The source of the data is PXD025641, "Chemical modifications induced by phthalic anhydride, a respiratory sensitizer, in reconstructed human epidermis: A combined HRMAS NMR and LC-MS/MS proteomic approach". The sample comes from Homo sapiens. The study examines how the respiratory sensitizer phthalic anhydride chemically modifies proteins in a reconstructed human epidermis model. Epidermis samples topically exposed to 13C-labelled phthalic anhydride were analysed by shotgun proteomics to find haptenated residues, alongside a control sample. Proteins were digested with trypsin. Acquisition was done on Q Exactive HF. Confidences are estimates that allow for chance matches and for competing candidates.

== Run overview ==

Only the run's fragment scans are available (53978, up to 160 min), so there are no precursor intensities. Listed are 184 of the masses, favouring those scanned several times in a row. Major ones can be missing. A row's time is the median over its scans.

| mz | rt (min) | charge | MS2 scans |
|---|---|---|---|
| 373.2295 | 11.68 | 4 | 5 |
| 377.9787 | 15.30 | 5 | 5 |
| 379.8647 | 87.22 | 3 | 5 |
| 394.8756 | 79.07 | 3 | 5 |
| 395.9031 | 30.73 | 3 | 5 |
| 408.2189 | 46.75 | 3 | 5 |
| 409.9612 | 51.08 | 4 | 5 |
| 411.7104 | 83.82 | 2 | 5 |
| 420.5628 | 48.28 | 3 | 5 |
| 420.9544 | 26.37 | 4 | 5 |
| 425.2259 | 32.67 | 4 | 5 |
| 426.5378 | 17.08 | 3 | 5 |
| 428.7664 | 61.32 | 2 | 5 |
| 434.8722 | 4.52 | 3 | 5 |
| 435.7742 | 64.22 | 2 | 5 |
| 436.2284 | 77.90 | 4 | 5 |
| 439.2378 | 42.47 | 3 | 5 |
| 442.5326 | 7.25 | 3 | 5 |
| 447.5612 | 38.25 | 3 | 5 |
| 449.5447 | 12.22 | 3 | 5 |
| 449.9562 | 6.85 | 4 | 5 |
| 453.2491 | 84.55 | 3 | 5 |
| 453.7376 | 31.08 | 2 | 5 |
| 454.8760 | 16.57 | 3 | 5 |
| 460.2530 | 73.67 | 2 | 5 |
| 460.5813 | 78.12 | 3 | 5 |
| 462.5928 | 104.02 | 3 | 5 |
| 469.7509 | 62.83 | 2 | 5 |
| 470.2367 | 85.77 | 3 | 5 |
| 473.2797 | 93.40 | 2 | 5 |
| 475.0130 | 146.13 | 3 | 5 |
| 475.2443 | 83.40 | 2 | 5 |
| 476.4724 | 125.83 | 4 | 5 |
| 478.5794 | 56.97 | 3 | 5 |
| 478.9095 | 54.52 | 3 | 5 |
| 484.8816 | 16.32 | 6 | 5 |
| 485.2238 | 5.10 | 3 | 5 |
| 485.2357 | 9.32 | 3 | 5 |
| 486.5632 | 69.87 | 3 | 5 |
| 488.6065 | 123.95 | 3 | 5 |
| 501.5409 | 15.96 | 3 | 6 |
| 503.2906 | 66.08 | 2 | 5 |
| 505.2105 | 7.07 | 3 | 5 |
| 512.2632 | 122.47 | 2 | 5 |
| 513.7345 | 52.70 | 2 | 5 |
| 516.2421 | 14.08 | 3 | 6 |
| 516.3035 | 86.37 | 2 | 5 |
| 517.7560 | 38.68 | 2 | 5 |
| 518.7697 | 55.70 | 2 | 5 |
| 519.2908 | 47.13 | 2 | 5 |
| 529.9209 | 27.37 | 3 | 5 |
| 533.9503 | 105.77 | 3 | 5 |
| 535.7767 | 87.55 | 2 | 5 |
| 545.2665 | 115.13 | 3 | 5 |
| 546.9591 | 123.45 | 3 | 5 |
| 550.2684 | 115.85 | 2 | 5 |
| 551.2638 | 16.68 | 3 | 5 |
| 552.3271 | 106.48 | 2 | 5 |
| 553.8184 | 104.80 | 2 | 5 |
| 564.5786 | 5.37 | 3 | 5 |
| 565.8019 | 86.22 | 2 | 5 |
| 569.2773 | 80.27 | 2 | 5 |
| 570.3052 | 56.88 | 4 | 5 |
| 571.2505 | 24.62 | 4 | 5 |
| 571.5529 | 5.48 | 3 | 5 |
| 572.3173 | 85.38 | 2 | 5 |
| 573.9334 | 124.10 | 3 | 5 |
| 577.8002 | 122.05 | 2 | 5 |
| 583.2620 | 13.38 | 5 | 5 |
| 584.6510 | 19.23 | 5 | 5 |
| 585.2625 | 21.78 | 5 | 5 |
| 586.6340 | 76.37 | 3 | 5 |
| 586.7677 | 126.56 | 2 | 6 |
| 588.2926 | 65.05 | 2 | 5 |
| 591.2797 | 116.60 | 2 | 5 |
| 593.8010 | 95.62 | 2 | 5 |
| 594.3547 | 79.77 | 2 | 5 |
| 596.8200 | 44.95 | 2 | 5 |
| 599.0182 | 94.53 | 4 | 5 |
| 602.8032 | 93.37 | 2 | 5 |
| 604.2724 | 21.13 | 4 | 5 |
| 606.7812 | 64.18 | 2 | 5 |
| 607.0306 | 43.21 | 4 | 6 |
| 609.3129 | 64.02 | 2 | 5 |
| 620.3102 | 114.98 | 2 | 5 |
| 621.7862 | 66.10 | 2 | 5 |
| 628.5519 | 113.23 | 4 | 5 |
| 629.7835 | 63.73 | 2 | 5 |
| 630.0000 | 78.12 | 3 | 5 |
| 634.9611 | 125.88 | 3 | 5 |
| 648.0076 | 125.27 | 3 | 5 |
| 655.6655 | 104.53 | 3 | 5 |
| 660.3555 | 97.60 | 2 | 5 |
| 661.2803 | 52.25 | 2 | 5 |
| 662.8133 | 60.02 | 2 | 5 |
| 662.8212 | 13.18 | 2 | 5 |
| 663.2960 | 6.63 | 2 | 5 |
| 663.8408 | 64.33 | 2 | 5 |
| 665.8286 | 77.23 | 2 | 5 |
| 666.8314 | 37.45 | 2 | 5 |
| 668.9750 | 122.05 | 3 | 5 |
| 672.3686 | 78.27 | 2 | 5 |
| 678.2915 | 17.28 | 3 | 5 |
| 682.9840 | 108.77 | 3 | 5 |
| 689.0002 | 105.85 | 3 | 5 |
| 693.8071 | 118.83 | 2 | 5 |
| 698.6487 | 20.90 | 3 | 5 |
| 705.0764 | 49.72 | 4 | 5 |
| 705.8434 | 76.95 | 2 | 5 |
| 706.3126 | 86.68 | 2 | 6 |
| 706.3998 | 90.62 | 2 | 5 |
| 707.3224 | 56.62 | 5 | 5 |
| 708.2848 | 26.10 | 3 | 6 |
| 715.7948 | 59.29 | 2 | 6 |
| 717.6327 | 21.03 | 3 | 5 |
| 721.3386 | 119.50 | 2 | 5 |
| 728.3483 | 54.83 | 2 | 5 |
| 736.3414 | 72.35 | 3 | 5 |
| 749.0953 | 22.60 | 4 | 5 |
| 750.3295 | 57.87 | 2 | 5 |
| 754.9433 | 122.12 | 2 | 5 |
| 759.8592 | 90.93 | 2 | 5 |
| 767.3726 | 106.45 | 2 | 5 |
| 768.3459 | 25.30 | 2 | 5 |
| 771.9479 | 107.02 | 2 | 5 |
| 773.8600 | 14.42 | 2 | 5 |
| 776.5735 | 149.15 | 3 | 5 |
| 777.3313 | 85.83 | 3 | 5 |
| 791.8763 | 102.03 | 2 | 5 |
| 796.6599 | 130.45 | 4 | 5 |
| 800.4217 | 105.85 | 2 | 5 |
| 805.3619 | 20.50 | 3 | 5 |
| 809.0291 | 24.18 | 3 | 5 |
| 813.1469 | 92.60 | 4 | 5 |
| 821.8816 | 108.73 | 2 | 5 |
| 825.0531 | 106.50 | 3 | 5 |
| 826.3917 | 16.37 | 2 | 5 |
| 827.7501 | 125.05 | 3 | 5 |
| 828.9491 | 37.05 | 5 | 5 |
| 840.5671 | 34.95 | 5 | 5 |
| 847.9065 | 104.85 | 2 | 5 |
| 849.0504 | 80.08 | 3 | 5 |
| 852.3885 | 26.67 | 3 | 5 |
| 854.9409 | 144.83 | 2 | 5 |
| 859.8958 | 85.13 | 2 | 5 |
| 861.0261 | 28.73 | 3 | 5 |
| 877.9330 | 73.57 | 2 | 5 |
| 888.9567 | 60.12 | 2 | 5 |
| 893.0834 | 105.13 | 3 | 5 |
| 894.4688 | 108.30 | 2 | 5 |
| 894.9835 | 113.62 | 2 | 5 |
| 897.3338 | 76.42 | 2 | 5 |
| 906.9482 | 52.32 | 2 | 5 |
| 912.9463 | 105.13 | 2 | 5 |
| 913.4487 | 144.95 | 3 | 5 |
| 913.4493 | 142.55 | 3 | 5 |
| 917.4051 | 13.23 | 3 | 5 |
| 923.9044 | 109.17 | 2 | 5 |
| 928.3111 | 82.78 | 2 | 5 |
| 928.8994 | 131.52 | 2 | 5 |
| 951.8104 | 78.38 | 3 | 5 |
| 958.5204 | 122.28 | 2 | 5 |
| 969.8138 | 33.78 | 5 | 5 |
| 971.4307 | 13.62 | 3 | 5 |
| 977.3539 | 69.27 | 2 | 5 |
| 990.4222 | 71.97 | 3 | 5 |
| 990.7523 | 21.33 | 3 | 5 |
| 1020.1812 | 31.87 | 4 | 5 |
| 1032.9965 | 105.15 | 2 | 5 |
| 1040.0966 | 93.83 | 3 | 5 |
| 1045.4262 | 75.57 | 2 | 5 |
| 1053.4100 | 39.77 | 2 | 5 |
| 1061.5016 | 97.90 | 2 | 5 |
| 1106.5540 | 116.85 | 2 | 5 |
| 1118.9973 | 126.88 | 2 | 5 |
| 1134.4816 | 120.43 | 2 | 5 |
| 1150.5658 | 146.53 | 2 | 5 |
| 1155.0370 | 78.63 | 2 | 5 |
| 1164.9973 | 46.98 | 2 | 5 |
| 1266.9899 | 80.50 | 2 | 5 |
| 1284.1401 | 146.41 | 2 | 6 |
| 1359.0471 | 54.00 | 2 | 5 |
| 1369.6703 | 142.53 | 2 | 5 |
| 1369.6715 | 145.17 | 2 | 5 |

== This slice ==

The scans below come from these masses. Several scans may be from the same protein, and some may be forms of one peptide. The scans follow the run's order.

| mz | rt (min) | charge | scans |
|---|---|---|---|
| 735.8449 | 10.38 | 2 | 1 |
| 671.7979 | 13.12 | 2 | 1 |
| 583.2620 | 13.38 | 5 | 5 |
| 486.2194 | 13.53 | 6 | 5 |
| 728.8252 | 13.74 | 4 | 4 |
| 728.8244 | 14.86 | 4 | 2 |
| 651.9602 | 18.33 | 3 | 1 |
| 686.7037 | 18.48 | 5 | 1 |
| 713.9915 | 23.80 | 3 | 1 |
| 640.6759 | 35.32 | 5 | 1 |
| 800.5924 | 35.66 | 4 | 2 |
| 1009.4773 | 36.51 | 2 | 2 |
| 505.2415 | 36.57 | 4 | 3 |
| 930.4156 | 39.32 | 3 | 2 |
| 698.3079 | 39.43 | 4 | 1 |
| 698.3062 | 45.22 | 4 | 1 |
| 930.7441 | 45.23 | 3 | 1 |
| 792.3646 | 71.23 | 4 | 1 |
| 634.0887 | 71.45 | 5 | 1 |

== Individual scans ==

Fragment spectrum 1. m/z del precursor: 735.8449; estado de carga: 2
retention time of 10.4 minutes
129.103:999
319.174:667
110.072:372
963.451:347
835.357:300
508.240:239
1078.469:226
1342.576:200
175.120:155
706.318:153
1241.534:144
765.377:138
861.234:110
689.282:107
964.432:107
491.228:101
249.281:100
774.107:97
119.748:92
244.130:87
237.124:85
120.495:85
Match: KTYDKEQSGDGSR
Reliability: very high
From: Filaggrin (FLG, P20930)
Annotated peaks:
ion	m/z
y1	175.120
DK internal	244.130
y3	319.174
y5	491.228
b4	508.240
y7-NH3	689.282
y7	706.318
b6	765.377
y8	835.357
y9	963.451
y10	1078.469
y11	1241.534
y12	1342.576

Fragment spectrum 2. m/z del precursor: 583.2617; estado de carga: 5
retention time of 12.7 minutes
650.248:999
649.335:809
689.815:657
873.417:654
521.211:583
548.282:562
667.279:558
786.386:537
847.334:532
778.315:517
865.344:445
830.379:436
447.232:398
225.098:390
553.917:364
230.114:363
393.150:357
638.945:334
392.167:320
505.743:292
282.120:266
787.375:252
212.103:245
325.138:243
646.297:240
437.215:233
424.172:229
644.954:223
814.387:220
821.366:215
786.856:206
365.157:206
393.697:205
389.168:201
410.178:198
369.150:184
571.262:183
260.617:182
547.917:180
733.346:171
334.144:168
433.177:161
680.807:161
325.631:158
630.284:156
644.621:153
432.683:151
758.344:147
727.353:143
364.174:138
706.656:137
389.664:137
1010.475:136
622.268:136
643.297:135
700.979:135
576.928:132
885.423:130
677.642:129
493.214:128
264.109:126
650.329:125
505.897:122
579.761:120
Match: QGSHQEQSVDR(+0.98)SGHSGSHHSHTTSQGR
Reliability: high
From: Filaggrin (FLG, P20930)
Annotated peaks:
ion	m/z
SH internal	225.098
b5-H2O²⁺	260.617
GSH-H2O internal	264.109
GSH internal	282.120
b6-H2O²⁺	325.138
b6-NH3²⁺	325.631
b6²⁺	334.144
SGHS internal	369.150
b7-H2O²⁺	389.168
b7-NH3²⁺	389.664
b4-H2O	392.167
b4-NH3	393.150
y7²⁺	393.697
b4	410.178
b8-H2O²⁺	432.683
b8-NH3²⁺	433.177
y8²⁺	437.215
y4	447.232
y9²⁺	505.743
y14³⁺	505.897
b5-NH3	521.211
y5	548.282
y16³⁺	553.917
y18³⁺	644.621
y18³⁺ iso1	644.954
y12²⁺	646.297
y6	649.335
b6-NH3	650.248
b6	667.279
y19³⁺	677.642
y13-H2O²⁺	680.807
y13²⁺	689.815
y20³⁺	706.656
y14²⁺	758.344
b7-NH3	778.315
y7	786.386
y15²⁺	786.856
y16-H2O²⁺	821.366
y16²⁺	830.379
b8-NH3	865.344
y8	873.417
y9	1010.475

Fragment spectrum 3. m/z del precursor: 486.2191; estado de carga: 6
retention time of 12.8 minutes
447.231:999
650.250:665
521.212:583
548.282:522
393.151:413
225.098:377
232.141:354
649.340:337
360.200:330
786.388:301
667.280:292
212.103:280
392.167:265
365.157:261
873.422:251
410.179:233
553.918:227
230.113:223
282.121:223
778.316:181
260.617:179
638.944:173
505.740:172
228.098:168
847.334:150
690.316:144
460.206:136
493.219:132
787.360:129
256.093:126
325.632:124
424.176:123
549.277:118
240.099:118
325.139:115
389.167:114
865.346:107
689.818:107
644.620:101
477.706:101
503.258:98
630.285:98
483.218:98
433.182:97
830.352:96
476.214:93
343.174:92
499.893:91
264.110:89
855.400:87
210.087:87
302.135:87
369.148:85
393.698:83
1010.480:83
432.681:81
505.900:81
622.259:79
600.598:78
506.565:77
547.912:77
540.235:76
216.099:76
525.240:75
Match: QGSHQEQSVDRSGHSGSHHSHTTSQGR as its M+1 isotope
Reliability: low
Alternatives: QGSHQEQ(+0.98)SVDRSGHSGSHHSHTTSQGR - very low
From: Filaggrin (FLG, P20930)
Annotated peaks for the leading candidate:
ion	m/z
QS internal	216.099
SH internal	225.098
y2	232.141
b3-NH3	256.093
b5-H2O²⁺	260.617
GSH-H2O internal	264.110
GSH internal	282.121
SVD internal	302.135
b6-H2O²⁺	325.139
b6-NH3²⁺	325.632
y3-NH3	343.174
y3	360.200
b7-H2O²⁺	389.167
b4-H2O	392.167
b4-NH3	393.151
y7²⁺	393.698
b4	410.179
b8-H2O²⁺	432.681
b8-NH3²⁺	433.182
y4	447.231
precursor-NH3⁶⁺	483.218
y9²⁺	505.740
y14³⁺	505.900
b5-NH3	521.212
y5	548.282
y16³⁺	553.918
b6-NH3	650.250
b6	667.280
y13²⁺	689.818
y13²⁺ iso1	690.316
b7-NH3	778.316
y7	786.388
y8-H2O	855.400
b8-NH3	865.346
y8	873.422
y9	1010.480

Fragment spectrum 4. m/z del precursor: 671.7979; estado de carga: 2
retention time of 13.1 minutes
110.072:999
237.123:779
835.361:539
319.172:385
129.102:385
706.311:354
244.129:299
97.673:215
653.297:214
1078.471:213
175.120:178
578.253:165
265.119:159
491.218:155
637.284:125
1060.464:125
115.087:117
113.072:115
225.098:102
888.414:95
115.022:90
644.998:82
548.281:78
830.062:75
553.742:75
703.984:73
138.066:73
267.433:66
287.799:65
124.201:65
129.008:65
Against scan 1, this peptide measures about 128.09 Da lighter. The peaks in common include that scan's y1, y3, y5, y7, y8 and y10. Shifted by that mass: that scan's b6 to 637.284 (b5 here).
Match: TYDKEQSGDGSR
Reliability: very high
From: Filaggrin (FLG, P20930)
Annotated peaks:
ion	m/z
y1	175.120
a2	237.123
DK internal	244.129
b2	265.119
y3	319.172
y5	491.218
y6	578.253
b5	637.284
y7	706.311
y8	835.361
y10-H2O	1060.464
y10	1078.471

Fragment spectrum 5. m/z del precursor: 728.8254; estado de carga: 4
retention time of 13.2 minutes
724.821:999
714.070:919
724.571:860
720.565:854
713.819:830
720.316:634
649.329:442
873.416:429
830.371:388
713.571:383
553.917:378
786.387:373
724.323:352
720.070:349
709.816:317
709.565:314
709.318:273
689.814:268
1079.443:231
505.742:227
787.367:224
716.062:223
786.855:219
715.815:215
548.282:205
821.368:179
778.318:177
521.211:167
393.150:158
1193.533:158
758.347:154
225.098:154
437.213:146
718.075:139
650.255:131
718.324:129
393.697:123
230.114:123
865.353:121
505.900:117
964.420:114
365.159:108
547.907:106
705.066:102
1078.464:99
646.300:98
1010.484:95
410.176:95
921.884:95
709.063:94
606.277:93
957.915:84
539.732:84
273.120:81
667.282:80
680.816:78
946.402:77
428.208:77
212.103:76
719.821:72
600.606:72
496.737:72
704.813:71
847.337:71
Same neutral mass as scan 2, at another charge. The peaks in common include scan 2's y9²⁺, y12²⁺, y13²⁺, y14²⁺, y14³⁺, y15²⁺, y16²⁺ and y16³⁺.
Match: QGSHQEQSVDR(+0.98)SGHSGSHHSHTTSQGR
Reliability: high
From: Filaggrin (FLG, P20930)
Annotated peaks:
ion	m/z
SH internal	225.098
b3	273.120
b4-NH3	393.150
y7²⁺	393.697
b4	410.176
y8-H2O²⁺	428.208
y8²⁺	437.213
y9-H2O²⁺	496.737
y9²⁺	505.742
y14³⁺	505.900
b5-NH3	521.211
b10-H2O²⁺	539.732
y5	548.282
y16³⁺	553.917
y17³⁺	606.277
y12²⁺	646.300
y6	649.329
b6-NH3	650.255
b6	667.282
y13-H2O²⁺	680.816
y13²⁺	689.814
precursor-H2O⁴⁺	724.323
precursor-NH3⁴⁺	724.571
precursor-NH3⁴⁺ iso1	724.821
y14²⁺	758.347
b7-NH3	778.318
y7	786.387
y15²⁺	786.855
y16-H2O²⁺	821.368
y16²⁺	830.371
b8-NH3	865.353
y8	873.416
y18-NH3²⁺	957.915
b9-NH3	964.420
y9	1010.484
b10-H2O	1078.464
b10-NH3	1079.443

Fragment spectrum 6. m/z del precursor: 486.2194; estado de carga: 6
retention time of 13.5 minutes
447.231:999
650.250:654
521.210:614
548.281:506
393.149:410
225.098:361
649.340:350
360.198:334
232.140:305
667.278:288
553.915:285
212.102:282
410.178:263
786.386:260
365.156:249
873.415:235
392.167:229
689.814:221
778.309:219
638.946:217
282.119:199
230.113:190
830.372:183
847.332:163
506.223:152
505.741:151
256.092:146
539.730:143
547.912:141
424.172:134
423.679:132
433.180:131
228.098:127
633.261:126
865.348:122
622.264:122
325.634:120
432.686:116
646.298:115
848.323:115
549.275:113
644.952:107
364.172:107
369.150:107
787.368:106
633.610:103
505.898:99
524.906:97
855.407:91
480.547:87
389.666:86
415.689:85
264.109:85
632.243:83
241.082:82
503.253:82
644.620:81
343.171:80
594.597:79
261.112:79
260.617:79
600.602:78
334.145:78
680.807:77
Match: QGSHQEQSVDRSGHSGSHHSHTTSQGR as its M+1 isotope
Reliability: moderate
Alternatives: QGSHQEQ(+0.98)SVDRSGHSGSHHSHTTSQGR - very low
From: Filaggrin (FLG, P20930)
Annotated peaks for the leading candidate:
ion	m/z
SH internal	225.098
y2	232.140
b3-NH3	256.092
b5-H2O²⁺	260.617
b5-NH3²⁺	261.112
GSH-H2O internal	264.109
GSH internal	282.119
b6-NH3²⁺	325.634
b6²⁺	334.145
y3-NH3	343.171
y3	360.198
SGHS internal	369.150
b4-H2O	392.167
b4-NH3	393.149
b4	410.178
b8-H2O²⁺	432.686
b8-NH3²⁺	433.180
y4	447.231
y9²⁺	505.741
y14³⁺	505.898
b5-NH3	521.210
y15³⁺	524.906
b10-H2O²⁺	539.730
y5	548.281
y16³⁺	553.915
y12²⁺	646.298
b6-NH3	650.250
b6	667.278
y13-H2O²⁺	680.807
y13²⁺	689.814
b7-NH3	778.309
y7	786.386
y16²⁺	830.372
y8-H2O	855.407
b8-NH3	865.348
y8	873.415

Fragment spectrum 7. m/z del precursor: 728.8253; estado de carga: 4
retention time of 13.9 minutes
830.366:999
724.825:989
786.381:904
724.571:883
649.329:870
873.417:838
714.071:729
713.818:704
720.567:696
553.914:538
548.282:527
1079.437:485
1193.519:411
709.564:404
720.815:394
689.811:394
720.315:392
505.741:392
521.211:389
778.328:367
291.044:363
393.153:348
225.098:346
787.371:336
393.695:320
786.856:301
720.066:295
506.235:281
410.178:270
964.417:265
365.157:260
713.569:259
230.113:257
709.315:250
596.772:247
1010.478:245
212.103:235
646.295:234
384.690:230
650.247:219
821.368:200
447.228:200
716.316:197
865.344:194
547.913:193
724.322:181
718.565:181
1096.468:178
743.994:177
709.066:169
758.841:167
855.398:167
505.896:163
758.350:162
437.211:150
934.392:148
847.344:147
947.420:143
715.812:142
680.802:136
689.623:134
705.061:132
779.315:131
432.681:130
Match: QGSHQEQSVDRSGHSGSHHSHTTSQGR as its M+1 isotope
Reliability: low
Alternatives: QGSHQ(+0.98)EQSVDRSGHSGSHHSHTTSQGR - very low; QGSHQEQ(+0.98)SVDRSGHSGSHHSHTTSQGR - very low; Q(+0.98)GSHQEQSVDRSGHSGSHHSHTTSQGR - very low
From: Filaggrin (FLG, P20930)
Annotated peaks for the leading candidate:
ion	m/z
SH internal	225.098
y7-H2O²⁺	384.690
b4-NH3	393.153
y7²⁺	393.695
b4	410.178
b8-H2O²⁺	432.681
y8²⁺	437.211
y4	447.228
y9²⁺	505.741
y14³⁺	505.896
y14³⁺ iso1	506.235
b5-NH3	521.211
y5	548.282
y16³⁺	553.914
y12²⁺	646.295
y6	649.329
b6-NH3	650.247
y13-H2O²⁺	680.802
y13²⁺	689.811
b20³⁺	709.315
precursor-NH3⁴⁺	724.322
precursor-NH3⁴⁺ iso1	724.571
precursor-NH3⁴⁺ iso2	724.825
y14²⁺	758.350
b14-NH3²⁺	758.841
y15-NH3²⁺	778.328
y7	786.381
y15²⁺	786.856
y16-H2O²⁺	821.368
y16²⁺	830.366
y8-H2O	855.398
b8-NH3	865.344
y8	873.417
b9-NH3	964.417
y9	1010.478
b10-NH3	1079.437
b10	1096.468

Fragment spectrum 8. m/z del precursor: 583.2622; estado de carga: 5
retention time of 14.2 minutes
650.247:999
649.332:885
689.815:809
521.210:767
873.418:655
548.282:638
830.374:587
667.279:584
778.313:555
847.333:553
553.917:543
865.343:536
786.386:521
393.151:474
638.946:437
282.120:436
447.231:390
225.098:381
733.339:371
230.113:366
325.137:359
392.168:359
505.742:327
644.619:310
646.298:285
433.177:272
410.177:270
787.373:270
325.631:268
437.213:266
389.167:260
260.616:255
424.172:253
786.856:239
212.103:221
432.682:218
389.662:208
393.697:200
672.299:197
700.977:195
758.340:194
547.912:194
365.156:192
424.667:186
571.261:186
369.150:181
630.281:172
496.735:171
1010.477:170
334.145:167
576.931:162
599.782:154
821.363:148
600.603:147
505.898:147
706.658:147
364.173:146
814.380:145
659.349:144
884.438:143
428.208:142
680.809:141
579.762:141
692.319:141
Match: QGSHQEQSVDRSGHSGSHHSHTTSQGR as its M+1 isotope
Reliability: moderate
Alternatives: QGSHQEQ(+0.98)SVDRSGHSGSHHSHTTSQGR - very low
From: Filaggrin (FLG, P20930)
Annotated peaks for the leading candidate:
ion	m/z
SH internal	225.098
b5-H2O²⁺	260.616
GSH internal	282.120
b6-H2O²⁺	325.137
b6-NH3²⁺	325.631
b6²⁺	334.145
SGHS internal	369.150
b7-H2O²⁺	389.167
b7-NH3²⁺	389.662
b4-H2O	392.168
b4-NH3	393.151
y7²⁺	393.697
b4	410.177
y8-H2O²⁺	428.208
b8-H2O²⁺	432.682
b8-NH3²⁺	433.177
y8²⁺	437.213
y4	447.231
y9-H2O²⁺	496.735
y9²⁺	505.742
y14³⁺	505.898
b5-NH3	521.210
y5	548.282
y16³⁺	553.917
y12²⁺	646.298
y6	649.332
b6	667.279
y13-H2O²⁺	680.809
y13²⁺	689.815
y14²⁺	758.340
b7-NH3	778.313
y7	786.386
y15²⁺	786.856
y16-H2O²⁺	821.363
y16²⁺	830.374
b8-NH3	865.343
y8	873.418
y9	1010.477

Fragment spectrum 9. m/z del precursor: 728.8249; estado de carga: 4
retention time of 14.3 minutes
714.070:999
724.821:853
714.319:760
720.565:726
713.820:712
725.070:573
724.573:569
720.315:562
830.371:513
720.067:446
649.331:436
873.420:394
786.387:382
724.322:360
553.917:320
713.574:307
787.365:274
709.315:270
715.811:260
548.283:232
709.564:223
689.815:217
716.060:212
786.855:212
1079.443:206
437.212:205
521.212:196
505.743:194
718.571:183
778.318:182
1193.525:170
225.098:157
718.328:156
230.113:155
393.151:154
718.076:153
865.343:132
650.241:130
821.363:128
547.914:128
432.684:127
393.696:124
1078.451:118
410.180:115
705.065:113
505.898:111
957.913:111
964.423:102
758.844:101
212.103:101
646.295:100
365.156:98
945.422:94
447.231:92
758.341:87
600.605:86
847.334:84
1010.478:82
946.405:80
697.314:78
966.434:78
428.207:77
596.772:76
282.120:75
Same neutral mass as scan 2, at another charge, but 2 min later. Shared peaks include that scan's y9²⁺, y12²⁺, y13²⁺, y14²⁺, y14³⁺, y15²⁺, y16²⁺ and y16³⁺.
Match: QGSHQEQSVDR(+0.98)SGHSGSHHSHTTSQGR
Reliability: high
From: Filaggrin (FLG, P20930)
Annotated peaks:
ion	m/z
SH internal	225.098
GSH internal	282.120
b4-NH3	393.151
y7²⁺	393.696
b4	410.180
y8-H2O²⁺	428.207
b8-H2O²⁺	432.684
y8²⁺	437.212
y4	447.231
y9²⁺	505.743
y14³⁺	505.898
b5-NH3	521.212
y5	548.283
y16³⁺	553.917
y12²⁺	646.295
y6	649.331
y13²⁺	689.815
precursor-H2O⁴⁺	724.322
precursor-NH3⁴⁺	724.573
precursor-NH3⁴⁺ iso1	724.821
precursor-NH3⁴⁺ iso2	725.070
y14²⁺	758.341
y14²⁺ iso1	758.844
b7-NH3	778.318
y7	786.387
y15²⁺	786.855
y16-H2O²⁺	821.363
y16²⁺	830.371
b8-NH3	865.343
y8	873.420
y18-NH3²⁺	957.913
y18²⁺	966.434
y9	1010.478
b10-H2O	1078.451
b10-NH3	1079.443

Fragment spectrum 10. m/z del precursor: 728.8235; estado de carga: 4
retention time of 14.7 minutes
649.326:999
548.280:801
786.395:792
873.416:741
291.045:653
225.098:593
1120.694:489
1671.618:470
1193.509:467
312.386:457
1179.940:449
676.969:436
Match: QGSHQEQ(+0.98)SVDRSGHSGSHHSHTTSQGR
Reliability: very low
Alternatives: QGSHQ(+0.98)EQSVDRSGHSGSHHSHTTSQGR - very low; Q(+0.98)GSHQEQSVDRSGHSGSHHSHTTSQGR - very low; QGSHQEQSVDRSGHSGSHHSHTTSQGR as its M+1 isotope - very low
From: Filaggrin (FLG, P20930), if the peptide is right
Annotated peaks for the leading candidate:
ion	m/z
SH internal	225.098
y5	548.280
y6	649.326
y7	786.395
y8	873.416

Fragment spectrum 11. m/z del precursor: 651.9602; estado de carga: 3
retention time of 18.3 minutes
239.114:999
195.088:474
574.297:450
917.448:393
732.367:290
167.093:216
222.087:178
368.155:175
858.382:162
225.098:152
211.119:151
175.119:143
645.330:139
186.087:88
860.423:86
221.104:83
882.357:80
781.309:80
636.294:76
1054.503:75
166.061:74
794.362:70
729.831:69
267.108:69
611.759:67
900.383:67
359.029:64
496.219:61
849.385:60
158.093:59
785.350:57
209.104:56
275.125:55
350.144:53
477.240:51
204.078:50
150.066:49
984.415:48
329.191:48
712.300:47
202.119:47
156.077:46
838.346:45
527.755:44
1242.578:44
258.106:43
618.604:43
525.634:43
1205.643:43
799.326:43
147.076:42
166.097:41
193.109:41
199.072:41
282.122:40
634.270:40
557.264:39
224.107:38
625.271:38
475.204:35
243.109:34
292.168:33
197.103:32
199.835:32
Match: THEQSESTHGQSAPSTGGR
Reliability: very high
From: Filaggrin (FLG, P20930)
Annotated peaks:
ion	m/z
y1-NH3	158.093
HG-CO internal	167.093
y1	175.119
GQ internal	186.087
HG internal	195.088
a2	211.119
b2-H2O	221.104
b2	239.114
HE internal	267.108
b3-H2O	350.144
b3	368.155
y5	477.240
b4	496.219
y11²⁺	527.755
y6-NH3	557.264
y6	574.297
b11²⁺	611.759
y7	645.330
b6	712.300
y15²⁺	729.831
y8	732.367
b7-H2O	781.309
y16-NH3²⁺	785.350
b7	799.326
y17-H2O²⁺	849.385
y17²⁺	858.382
y9	860.423
b8-H2O	882.357
b8	900.383
y10	917.448
y11	1054.503
y13	1242.578

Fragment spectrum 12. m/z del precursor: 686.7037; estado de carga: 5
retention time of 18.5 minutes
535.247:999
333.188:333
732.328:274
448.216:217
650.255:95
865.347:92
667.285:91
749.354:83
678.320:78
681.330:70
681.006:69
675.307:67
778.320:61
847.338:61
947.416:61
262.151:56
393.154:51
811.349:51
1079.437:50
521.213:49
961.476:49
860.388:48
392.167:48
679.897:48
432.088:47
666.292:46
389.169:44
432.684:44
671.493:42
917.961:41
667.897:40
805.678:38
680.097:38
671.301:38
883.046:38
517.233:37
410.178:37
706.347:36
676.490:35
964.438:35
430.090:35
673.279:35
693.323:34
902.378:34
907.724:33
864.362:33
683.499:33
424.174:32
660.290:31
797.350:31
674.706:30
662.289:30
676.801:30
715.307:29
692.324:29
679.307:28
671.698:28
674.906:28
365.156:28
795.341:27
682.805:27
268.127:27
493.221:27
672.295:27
Match: QGSHQEQSVDRSGHSGSHHSHTTSQ(+0.98)GRSDASR as its M+1 isotope
Reliability: high
From: Filaggrin (FLG, P20930)
Annotated peaks:
ion	m/z
y2	262.151
y5²⁺	268.127
y3	333.188
b7-H2O²⁺	389.169
b4-H2O	392.167
b4-NH3	393.154
b4	410.178
b8-H2O²⁺	432.684
y4	448.216
y5-H2O	517.233
b5-NH3	521.213
y5	535.247
b6-NH3	650.255
b6	667.285
b7-NH3	778.320
b7	795.341
y8-NH3	860.388
b8-H2O	864.362
b8-NH3	865.347
y9-NH3	947.416
y9	964.438
b10-NH3	1079.437

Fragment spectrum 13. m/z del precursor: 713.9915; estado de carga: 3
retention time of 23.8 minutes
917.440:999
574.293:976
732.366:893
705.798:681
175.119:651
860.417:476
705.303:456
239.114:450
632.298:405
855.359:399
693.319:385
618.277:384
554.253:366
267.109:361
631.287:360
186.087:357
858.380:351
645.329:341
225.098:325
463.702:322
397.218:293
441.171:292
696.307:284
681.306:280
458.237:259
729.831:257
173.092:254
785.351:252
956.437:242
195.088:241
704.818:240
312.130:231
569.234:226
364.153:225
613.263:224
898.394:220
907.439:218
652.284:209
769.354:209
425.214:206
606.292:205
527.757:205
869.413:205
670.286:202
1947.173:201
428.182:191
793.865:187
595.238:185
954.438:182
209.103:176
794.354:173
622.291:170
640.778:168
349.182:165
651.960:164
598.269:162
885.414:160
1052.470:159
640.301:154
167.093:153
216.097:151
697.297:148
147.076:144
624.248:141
Against scan 11, this peptide measures about 186.09 Da heavier. Shared peaks include scan 11's y6, y7, y8, y9, y10, y11²⁺, y15²⁺ and y17²⁺. Moved by the same mass, divided by the ion's charge: that scan's b2 to 425.214 (b4 here), b3 to 554.253 (b5 here), b6 to 898.394 (b8 here), b11²⁺ to 704.818 (b13²⁺ here).
Match: VSTHEQSESTHGQSAPSTGGR
Reliability: very high
From: Filaggrin (FLG, P20930)
Annotated peaks:
ion	m/z
y1	175.119
TGG internal	216.097
a4	397.218
b4	425.214
y11²⁺	527.757
b5	554.253
y6	574.293
y18³⁺	618.277
b12²⁺	640.778
y7	645.329
y19³⁺	651.960
b13-NH3²⁺	696.307
b13²⁺	704.818
y15²⁺	729.831
y8	732.366
b7	769.354
y16-NH3²⁺	785.351
y16²⁺	793.865
y17²⁺	858.380
y9	860.417
b8	898.394
y10	917.440

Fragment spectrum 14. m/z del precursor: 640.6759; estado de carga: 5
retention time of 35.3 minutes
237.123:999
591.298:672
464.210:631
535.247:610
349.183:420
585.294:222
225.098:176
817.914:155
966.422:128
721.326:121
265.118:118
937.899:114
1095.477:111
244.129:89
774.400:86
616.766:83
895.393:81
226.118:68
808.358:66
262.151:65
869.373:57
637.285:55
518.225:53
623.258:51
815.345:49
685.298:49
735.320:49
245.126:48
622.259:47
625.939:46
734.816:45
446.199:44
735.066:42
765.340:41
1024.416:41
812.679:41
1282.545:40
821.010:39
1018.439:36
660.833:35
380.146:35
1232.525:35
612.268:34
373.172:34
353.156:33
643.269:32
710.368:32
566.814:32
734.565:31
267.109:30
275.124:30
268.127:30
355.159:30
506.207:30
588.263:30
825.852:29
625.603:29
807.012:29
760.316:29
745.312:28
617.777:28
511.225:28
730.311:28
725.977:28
Match: TYDKEQSGDGSR(+0.98)HSGSHHHEASSWADSSR
Reliability: low
Alternatives: TYDKEQSGDGSRHSGSHHHEASSWADSSR as its M+1 isotope - low
From: Filaggrin (FLG, P20930)
Annotated peaks for the leading candidate:
ion	m/z
HS internal	225.098
a2	237.123
DK internal	244.129
y2-NH3	245.126
y2	262.151
b2	265.118
HE internal	267.109
y5²⁺	268.127
HH internal	275.124
y3	349.183
DKE-H2O internal	355.159
DKE internal	373.172
b3	380.146
y4-H2O	446.199
y4	464.210
y5-NH3	518.225
y5	535.247
y11²⁺	616.766
y17³⁺	625.603
y17³⁺ iso1	625.939
b5	637.285
y12²⁺	685.298
y6	721.326
y20³⁺	725.977
b20³⁺	745.312
b6	765.340
y7	808.358
y15²⁺	825.852
y16²⁺	869.373
y8	895.393
y17²⁺	937.899
y9	966.422
b9	1024.416
y10	1095.477
y11	1232.525

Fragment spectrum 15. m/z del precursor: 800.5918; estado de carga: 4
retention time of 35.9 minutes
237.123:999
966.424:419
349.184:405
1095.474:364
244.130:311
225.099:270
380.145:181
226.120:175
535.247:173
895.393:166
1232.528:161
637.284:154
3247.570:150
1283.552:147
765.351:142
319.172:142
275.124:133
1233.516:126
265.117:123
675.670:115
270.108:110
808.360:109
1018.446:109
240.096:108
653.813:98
Match: TYDKEQSGDGSRHSGSHHHEASSWADSSR as its M+1 isotope
Reliability: moderate
Alternatives: TYDKEQ(+0.98)SGDGSRHSGSHHHEASSWADSSR - very low
From: Filaggrin (FLG, P20930)
Annotated peaks for the leading candidate:
ion	m/z
HS internal	225.099
a2	237.123
DK internal	244.130
b2	265.117
HH internal	275.124
y3	349.184
b3	380.145
y5	535.247
b5	637.284
b6	765.351
y7	808.360
y8	895.393
y9	966.424
y10	1095.474
y11	1232.528

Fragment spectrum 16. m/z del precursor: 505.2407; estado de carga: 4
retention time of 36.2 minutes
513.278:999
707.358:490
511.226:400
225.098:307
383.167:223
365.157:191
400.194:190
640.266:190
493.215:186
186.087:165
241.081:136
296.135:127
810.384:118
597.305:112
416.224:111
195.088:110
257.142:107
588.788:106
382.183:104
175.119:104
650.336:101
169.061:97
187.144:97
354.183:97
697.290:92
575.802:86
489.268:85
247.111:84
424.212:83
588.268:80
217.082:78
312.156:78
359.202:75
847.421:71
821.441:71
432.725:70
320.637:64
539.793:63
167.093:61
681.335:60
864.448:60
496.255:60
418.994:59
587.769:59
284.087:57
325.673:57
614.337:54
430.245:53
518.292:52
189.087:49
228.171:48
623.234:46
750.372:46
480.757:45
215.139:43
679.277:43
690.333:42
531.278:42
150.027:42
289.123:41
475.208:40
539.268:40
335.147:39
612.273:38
Match: HSASQEGQDTIR(+0.98)GHPGPSR
Reliability: high
From: Filaggrin (FLG, P20930)
Annotated peaks:
ion	m/z
GH-CO internal	167.093
y1	175.119
GQ internal	186.087
TI-CO internal	187.144
DT-CO internal	189.087
GH internal	195.088
TI internal	215.139
DT internal	217.082
b2	225.098
b5-H2O²⁺	247.111
y5²⁺	257.142
b3	296.135
b6²⁺	320.637
y6²⁺	325.673
y7²⁺	354.183
y3	359.202
b4-H2O	365.157
b4	383.167
y4	416.224
y8-NH3²⁺	424.212
y8²⁺	432.725
y9-NH3²⁺	480.757
y9²⁺	489.268
b5-H2O	493.215
y5-NH3	496.255
b5	511.226
y5	513.278
y10-NH3²⁺	531.278
y10²⁺	539.793
y11-NH3²⁺	588.788
y11²⁺	597.305
a6	612.273
b6	640.266
y6	650.336
b7-H2O	679.277
y13-NH3²⁺	681.335
y7-NH3	690.333
b7	697.290
y7	707.358
y8-NH3	847.421
y8	864.448

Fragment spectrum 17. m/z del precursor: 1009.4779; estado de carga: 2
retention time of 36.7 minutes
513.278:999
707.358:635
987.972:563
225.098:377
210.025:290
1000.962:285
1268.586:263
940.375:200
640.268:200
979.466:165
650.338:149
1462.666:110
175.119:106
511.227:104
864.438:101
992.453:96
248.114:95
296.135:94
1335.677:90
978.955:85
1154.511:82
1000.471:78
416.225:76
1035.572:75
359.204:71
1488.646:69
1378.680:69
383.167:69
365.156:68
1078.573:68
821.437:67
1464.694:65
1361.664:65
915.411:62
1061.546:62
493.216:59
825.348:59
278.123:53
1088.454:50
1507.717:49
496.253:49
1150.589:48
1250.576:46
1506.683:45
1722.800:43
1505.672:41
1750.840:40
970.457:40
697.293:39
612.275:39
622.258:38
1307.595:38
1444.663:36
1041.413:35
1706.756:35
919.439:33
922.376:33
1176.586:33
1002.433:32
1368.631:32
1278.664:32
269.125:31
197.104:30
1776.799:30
The same neutral mass as scan 16, at another charge and at about the same time. The peaks in common include that scan's b7, y1, y3, y4, y5, y6, y7 and y8.
Match: HSASQEGQDTIR(+0.98)GHPGPSR
Reliability: high
From: Filaggrin (FLG, P20930)
Annotated peaks:
ion	m/z
y1	175.119
a2	197.104
b2	225.098
b3-H2O	278.123
b3	296.135
y3	359.204
b4-H2O	365.156
b4	383.167
y4	416.225
b5-H2O	493.216
y5-NH3	496.253
b5	511.227
y5	513.278
a6	612.275
b6-H2O	622.258
b6	640.268
y6	650.338
b7	697.293
y7	707.358
b8	825.348
y8	864.438
b9	940.375
precursor-H2O²⁺	1000.471
precursor-NH3²⁺	1000.962
b10	1041.413
y10-NH3	1061.546
y10	1078.573
b11	1154.511
y13-NH3	1361.664
y13	1378.680
b14-NH3	1488.646
b14	1505.672
b14 iso1	1506.683
y14	1507.717
y16	1722.800

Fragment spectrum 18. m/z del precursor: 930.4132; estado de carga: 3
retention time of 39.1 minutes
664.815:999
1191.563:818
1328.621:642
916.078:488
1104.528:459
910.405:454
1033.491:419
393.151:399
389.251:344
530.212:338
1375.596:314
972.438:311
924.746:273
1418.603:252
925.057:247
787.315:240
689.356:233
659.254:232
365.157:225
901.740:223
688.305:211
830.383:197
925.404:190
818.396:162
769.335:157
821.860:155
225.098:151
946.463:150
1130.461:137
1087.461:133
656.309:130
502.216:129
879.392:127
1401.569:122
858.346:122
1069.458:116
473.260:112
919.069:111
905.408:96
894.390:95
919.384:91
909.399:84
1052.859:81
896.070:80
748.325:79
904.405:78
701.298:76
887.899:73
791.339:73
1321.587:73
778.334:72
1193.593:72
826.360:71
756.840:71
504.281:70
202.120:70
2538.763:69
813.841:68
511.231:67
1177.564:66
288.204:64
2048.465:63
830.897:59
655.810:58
Match: QGSHYDQAQDSSRHSASQEGQDTIR as its M+1 isotope
Reliability: high
From: Filaggrin (FLG, P20930)
Annotated peaks:
ion	m/z
SH internal	225.098
y2	288.204
y3	389.251
b4-NH3	393.151
y4	504.281
y12-H2O²⁺	655.810
y12-NH3²⁺	656.309
y12²⁺	664.815
y6	689.356
y7	818.396
y8	946.463
y9	1033.491
y10	1104.528
b10	1130.461
y11	1191.563
y24-H2O²⁺	1321.587
y12	1328.621

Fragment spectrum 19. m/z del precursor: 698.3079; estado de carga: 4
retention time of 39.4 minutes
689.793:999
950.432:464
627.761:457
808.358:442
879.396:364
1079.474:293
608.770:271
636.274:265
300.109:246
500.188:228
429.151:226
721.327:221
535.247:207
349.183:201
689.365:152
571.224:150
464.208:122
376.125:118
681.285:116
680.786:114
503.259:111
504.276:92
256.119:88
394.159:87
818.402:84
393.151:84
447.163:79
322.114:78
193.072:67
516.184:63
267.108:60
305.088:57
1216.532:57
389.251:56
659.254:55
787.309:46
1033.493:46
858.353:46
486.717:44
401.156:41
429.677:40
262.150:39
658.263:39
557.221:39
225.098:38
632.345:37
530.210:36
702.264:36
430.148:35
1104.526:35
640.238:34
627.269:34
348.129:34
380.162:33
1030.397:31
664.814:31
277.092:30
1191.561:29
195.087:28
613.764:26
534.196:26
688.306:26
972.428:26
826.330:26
Match: QGSHYDQ(+0.98)AQDSSRHSASQEGQDTIR as its M+1 isotope
Reliability: very low
Alternatives: QGSHYDQAQ(+0.98)DSSRHSASQEGQDTIR as its M+1 isotope - very low; Q(+0.98)GSHYDQAQDSSRHSASQEGQDTIR as its M+1 isotope - very low; QGSHYDQAQDSSRHSASQEGQDTIR as its M+2 isotope - very low
From: Filaggrin (FLG, P20930)
Annotated peaks for the leading candidate:
ion	m/z
y3	389.251
b4-NH3	393.151
y4	504.276
b10-H2O²⁺	557.221
y12²⁺	664.814
y6	689.365
y7	818.402
y9	1033.493
y10	1104.526
y11	1191.561

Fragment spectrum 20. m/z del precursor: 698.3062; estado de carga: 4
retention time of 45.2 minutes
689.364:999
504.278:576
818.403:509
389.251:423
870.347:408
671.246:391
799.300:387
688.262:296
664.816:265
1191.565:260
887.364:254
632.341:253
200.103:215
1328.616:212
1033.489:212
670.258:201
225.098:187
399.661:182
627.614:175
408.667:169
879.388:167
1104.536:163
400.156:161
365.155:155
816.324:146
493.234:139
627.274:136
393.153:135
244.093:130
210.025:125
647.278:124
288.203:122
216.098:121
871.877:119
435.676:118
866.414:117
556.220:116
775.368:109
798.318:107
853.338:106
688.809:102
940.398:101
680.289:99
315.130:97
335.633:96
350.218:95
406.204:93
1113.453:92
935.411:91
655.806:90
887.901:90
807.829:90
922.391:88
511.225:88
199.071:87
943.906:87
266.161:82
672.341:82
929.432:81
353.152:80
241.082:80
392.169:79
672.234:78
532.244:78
Match: QGSHYDQAQ(+0.98)DSSRHSASQEGQDTIR as its M+1 isotope
Reliability: moderate
Alternatives: QGSHYDQAQDSSRHSASQEGQDTIR as its M+2 isotope - very low
From: Filaggrin (FLG, P20930)
Annotated peaks for the leading candidate:
ion	m/z
QA internal	200.103
SQ internal	216.098
SH internal	225.098
DQ internal	244.093
y2	288.203
DQA internal	315.130
b6-H2O²⁺	335.633
y3	389.251
b4-H2O	392.169
b4-NH3	393.153
b7-H2O²⁺	399.661
b7-NH3²⁺	400.156
b7²⁺	408.667
b8-NH3²⁺	435.676
y4	504.278
b5-NH3	556.220
y5	632.341
y12-H2O²⁺	655.806
y12²⁺	664.816
b6-H2O	670.258
b6-NH3	671.246
y6-NH3	672.341
b6	688.262
y6	689.364
b7-H2O	798.318
b7-NH3	799.300
b7	816.324
y7	818.403
b8-NH3	870.347
b8	887.364
b17²⁺	922.391
y8-NH3	929.432
y9	1033.489
y10	1104.536
y11	1191.565
y12	1328.616

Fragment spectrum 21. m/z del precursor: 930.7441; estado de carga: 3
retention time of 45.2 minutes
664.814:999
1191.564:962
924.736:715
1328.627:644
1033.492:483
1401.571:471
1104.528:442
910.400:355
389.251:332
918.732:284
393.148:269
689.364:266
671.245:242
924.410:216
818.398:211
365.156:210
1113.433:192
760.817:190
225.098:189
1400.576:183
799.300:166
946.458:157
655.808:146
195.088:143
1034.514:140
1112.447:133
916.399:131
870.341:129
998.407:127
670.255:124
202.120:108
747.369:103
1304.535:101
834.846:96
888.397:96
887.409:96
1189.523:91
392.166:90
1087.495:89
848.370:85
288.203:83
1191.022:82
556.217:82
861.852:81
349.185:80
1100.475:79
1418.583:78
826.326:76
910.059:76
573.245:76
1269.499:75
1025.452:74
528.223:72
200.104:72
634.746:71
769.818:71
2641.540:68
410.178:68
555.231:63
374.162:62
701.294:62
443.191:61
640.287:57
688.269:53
Match: QGSHYDQAQDSSRHSASQEGQDTIR as its M+2 isotope
Reliability: moderate
Alternatives: QGSHYDQAQ(+0.98)DSSRHSASQEGQDTIR as its M+1 isotope - very low; QGSHYDQ(+0.98)AQDSSRHSASQEGQDTIR as its M+1 isotope - very low
From: Filaggrin (FLG, P20930)
Annotated peaks for the leading candidate:
ion	m/z
QA internal	200.104
SH internal	225.098
y2	288.203
y3	389.251
b4-H2O	392.166
b4-NH3	393.148
b4	410.178
DQAQ internal	443.191
b5-H2O	555.231
b5-NH3	556.217
b5	573.245
y12-H2O²⁺	655.808
y12²⁺	664.814
b6-H2O	670.255
b6-NH3	671.245
b6	688.269
y6	689.364
b7-NH3	799.300
y7	818.398
b8-NH3	870.341
y16²⁺	887.409
precursor-NH3³⁺	924.410
y8	946.458
b9-NH3	998.407
y9	1033.492
y10-NH3	1087.495
y10	1104.528
b10-H2O	1112.447
b10-NH3	1113.433
y11	1191.564
y12	1328.627

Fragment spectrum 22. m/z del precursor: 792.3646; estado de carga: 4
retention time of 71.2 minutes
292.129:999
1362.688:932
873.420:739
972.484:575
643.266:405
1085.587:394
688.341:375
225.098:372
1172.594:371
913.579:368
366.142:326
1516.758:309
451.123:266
Match: HSGSHHHEASSWADSSRHSLVGQGQSSGPR as its M+1 isotope
Reliability: low
From: Filaggrin (FLG, P20930), if the peptide is right
Annotated peaks:
ion	m/z
b2	225.098
b6	643.266
y7	688.341
y9	873.420
y10	972.484
y11	1085.587
y12	1172.594

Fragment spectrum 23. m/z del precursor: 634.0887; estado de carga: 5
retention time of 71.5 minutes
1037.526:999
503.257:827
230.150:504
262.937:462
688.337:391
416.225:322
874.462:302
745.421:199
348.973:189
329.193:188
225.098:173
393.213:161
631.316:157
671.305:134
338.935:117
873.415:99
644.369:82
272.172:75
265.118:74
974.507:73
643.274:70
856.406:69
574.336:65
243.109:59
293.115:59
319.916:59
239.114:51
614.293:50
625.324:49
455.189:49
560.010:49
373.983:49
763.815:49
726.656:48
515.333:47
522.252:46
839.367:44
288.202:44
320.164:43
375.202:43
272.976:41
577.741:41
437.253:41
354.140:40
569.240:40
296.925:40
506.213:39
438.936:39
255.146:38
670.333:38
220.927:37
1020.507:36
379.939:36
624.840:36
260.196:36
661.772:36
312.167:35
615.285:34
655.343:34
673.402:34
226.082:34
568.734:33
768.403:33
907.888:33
Match: HSGSHHHEASSWADSSRHSLVGQGQSSGPR as its M+1 isotope
Reliability: high
From: Filaggrin (FLG, P20930)
Annotated peaks:
ion	m/z
b2	225.098
GQG internal	243.109
y2-NH3	255.146
y2	272.172
y3-NH3	312.167
y3	329.193
y4	416.225
HSLV internal	437.253
b8²⁺	455.189
y5	503.257
b5	506.213
b11-H2O²⁺	568.734
b11-H2O²⁺ iso1	569.240
b11²⁺	577.741
y6-NH3	614.293
y6	631.316
b6	643.274
b12-H2O²⁺	661.772
y7-H2O	670.333
y7-NH3	671.305
y7	688.337
b14²⁺	763.815
y9	873.415

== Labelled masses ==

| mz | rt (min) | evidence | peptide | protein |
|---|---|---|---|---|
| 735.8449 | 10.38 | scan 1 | KTYDKEQSGDGSR | FLG |
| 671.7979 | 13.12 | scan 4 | TYDKEQSGDGSR | FLG |
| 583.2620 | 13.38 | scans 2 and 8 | QGSHQEQSVDR(+0.98)SGHSGSHHSHTTSQGR | FLG |
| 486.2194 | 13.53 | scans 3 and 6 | QGSHQEQSVDRSGHSGSHHSHTTSQGR as its M+1 isotope (uncertain) | FLG |
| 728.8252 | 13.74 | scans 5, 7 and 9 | QGSHQEQSVDR(+0.98)SGHSGSHHSHTTSQGR | FLG |
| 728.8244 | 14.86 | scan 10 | QGSHQEQ(+0.98)SVDRSGHSGSHHSHTTSQGR (only a guess) | FLG, if the peptide is right |
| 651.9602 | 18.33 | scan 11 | THEQSESTHGQSAPSTGGR | FLG |
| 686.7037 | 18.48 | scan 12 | QGSHQEQSVDRSGHSGSHHSHTTSQ(+0.98)GRSDASR as its M+1 isotope | FLG |
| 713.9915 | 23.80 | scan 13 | VSTHEQSESTHGQSAPSTGGR | FLG |
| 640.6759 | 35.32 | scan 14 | TYDKEQSGDGSR(+0.98)HSGSHHHEASSWADSSR (uncertain) | FLG |
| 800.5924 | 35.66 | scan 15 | TYDKEQSGDGSRHSGSHHHEASSWADSSR as its M+1 isotope (uncertain) | FLG |
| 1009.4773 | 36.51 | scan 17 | HSASQEGQDTIR(+0.98)GHPGPSR | FLG |
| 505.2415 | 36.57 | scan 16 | HSASQEGQDTIR(+0.98)GHPGPSR | FLG |
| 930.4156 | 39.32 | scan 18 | QGSHYDQAQDSSRHSASQEGQDTIR as its M+1 isotope | FLG |
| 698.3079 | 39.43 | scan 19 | QGSHYDQ(+0.98)AQDSSRHSASQEGQDTIR as its M+1 isotope (uncertain) | FLG |
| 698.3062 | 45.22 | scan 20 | QGSHYDQAQ(+0.98)DSSRHSASQEGQDTIR as its M+1 isotope (uncertain) | FLG |
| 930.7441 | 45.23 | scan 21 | QGSHYDQAQDSSRHSASQEGQDTIR as its M+2 isotope (uncertain) | FLG |
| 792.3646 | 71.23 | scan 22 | HSGSHHHEASSWADSSRHSLVGQGQSSGPR as its M+1 isotope (uncertain) | FLG, if the peptide is right |
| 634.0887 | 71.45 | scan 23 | HSGSHHHEASSWADSSRHSLVGQGQSSGPR as its M+1 isotope | FLG |

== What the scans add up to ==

- Scans 1, 2, 3, 4, 5, 6, 7, 8, 9, 11, 12, 13, 14, 15, 16, 17, 18, 19, 20, 21 and 23: 10 peptides of Filaggrin (FLG, P20930). These scans cover residues 2094-2146, 2150-2181 and 2192-2234 of its 4061 residues. Scans 10 and 22 may belong here too.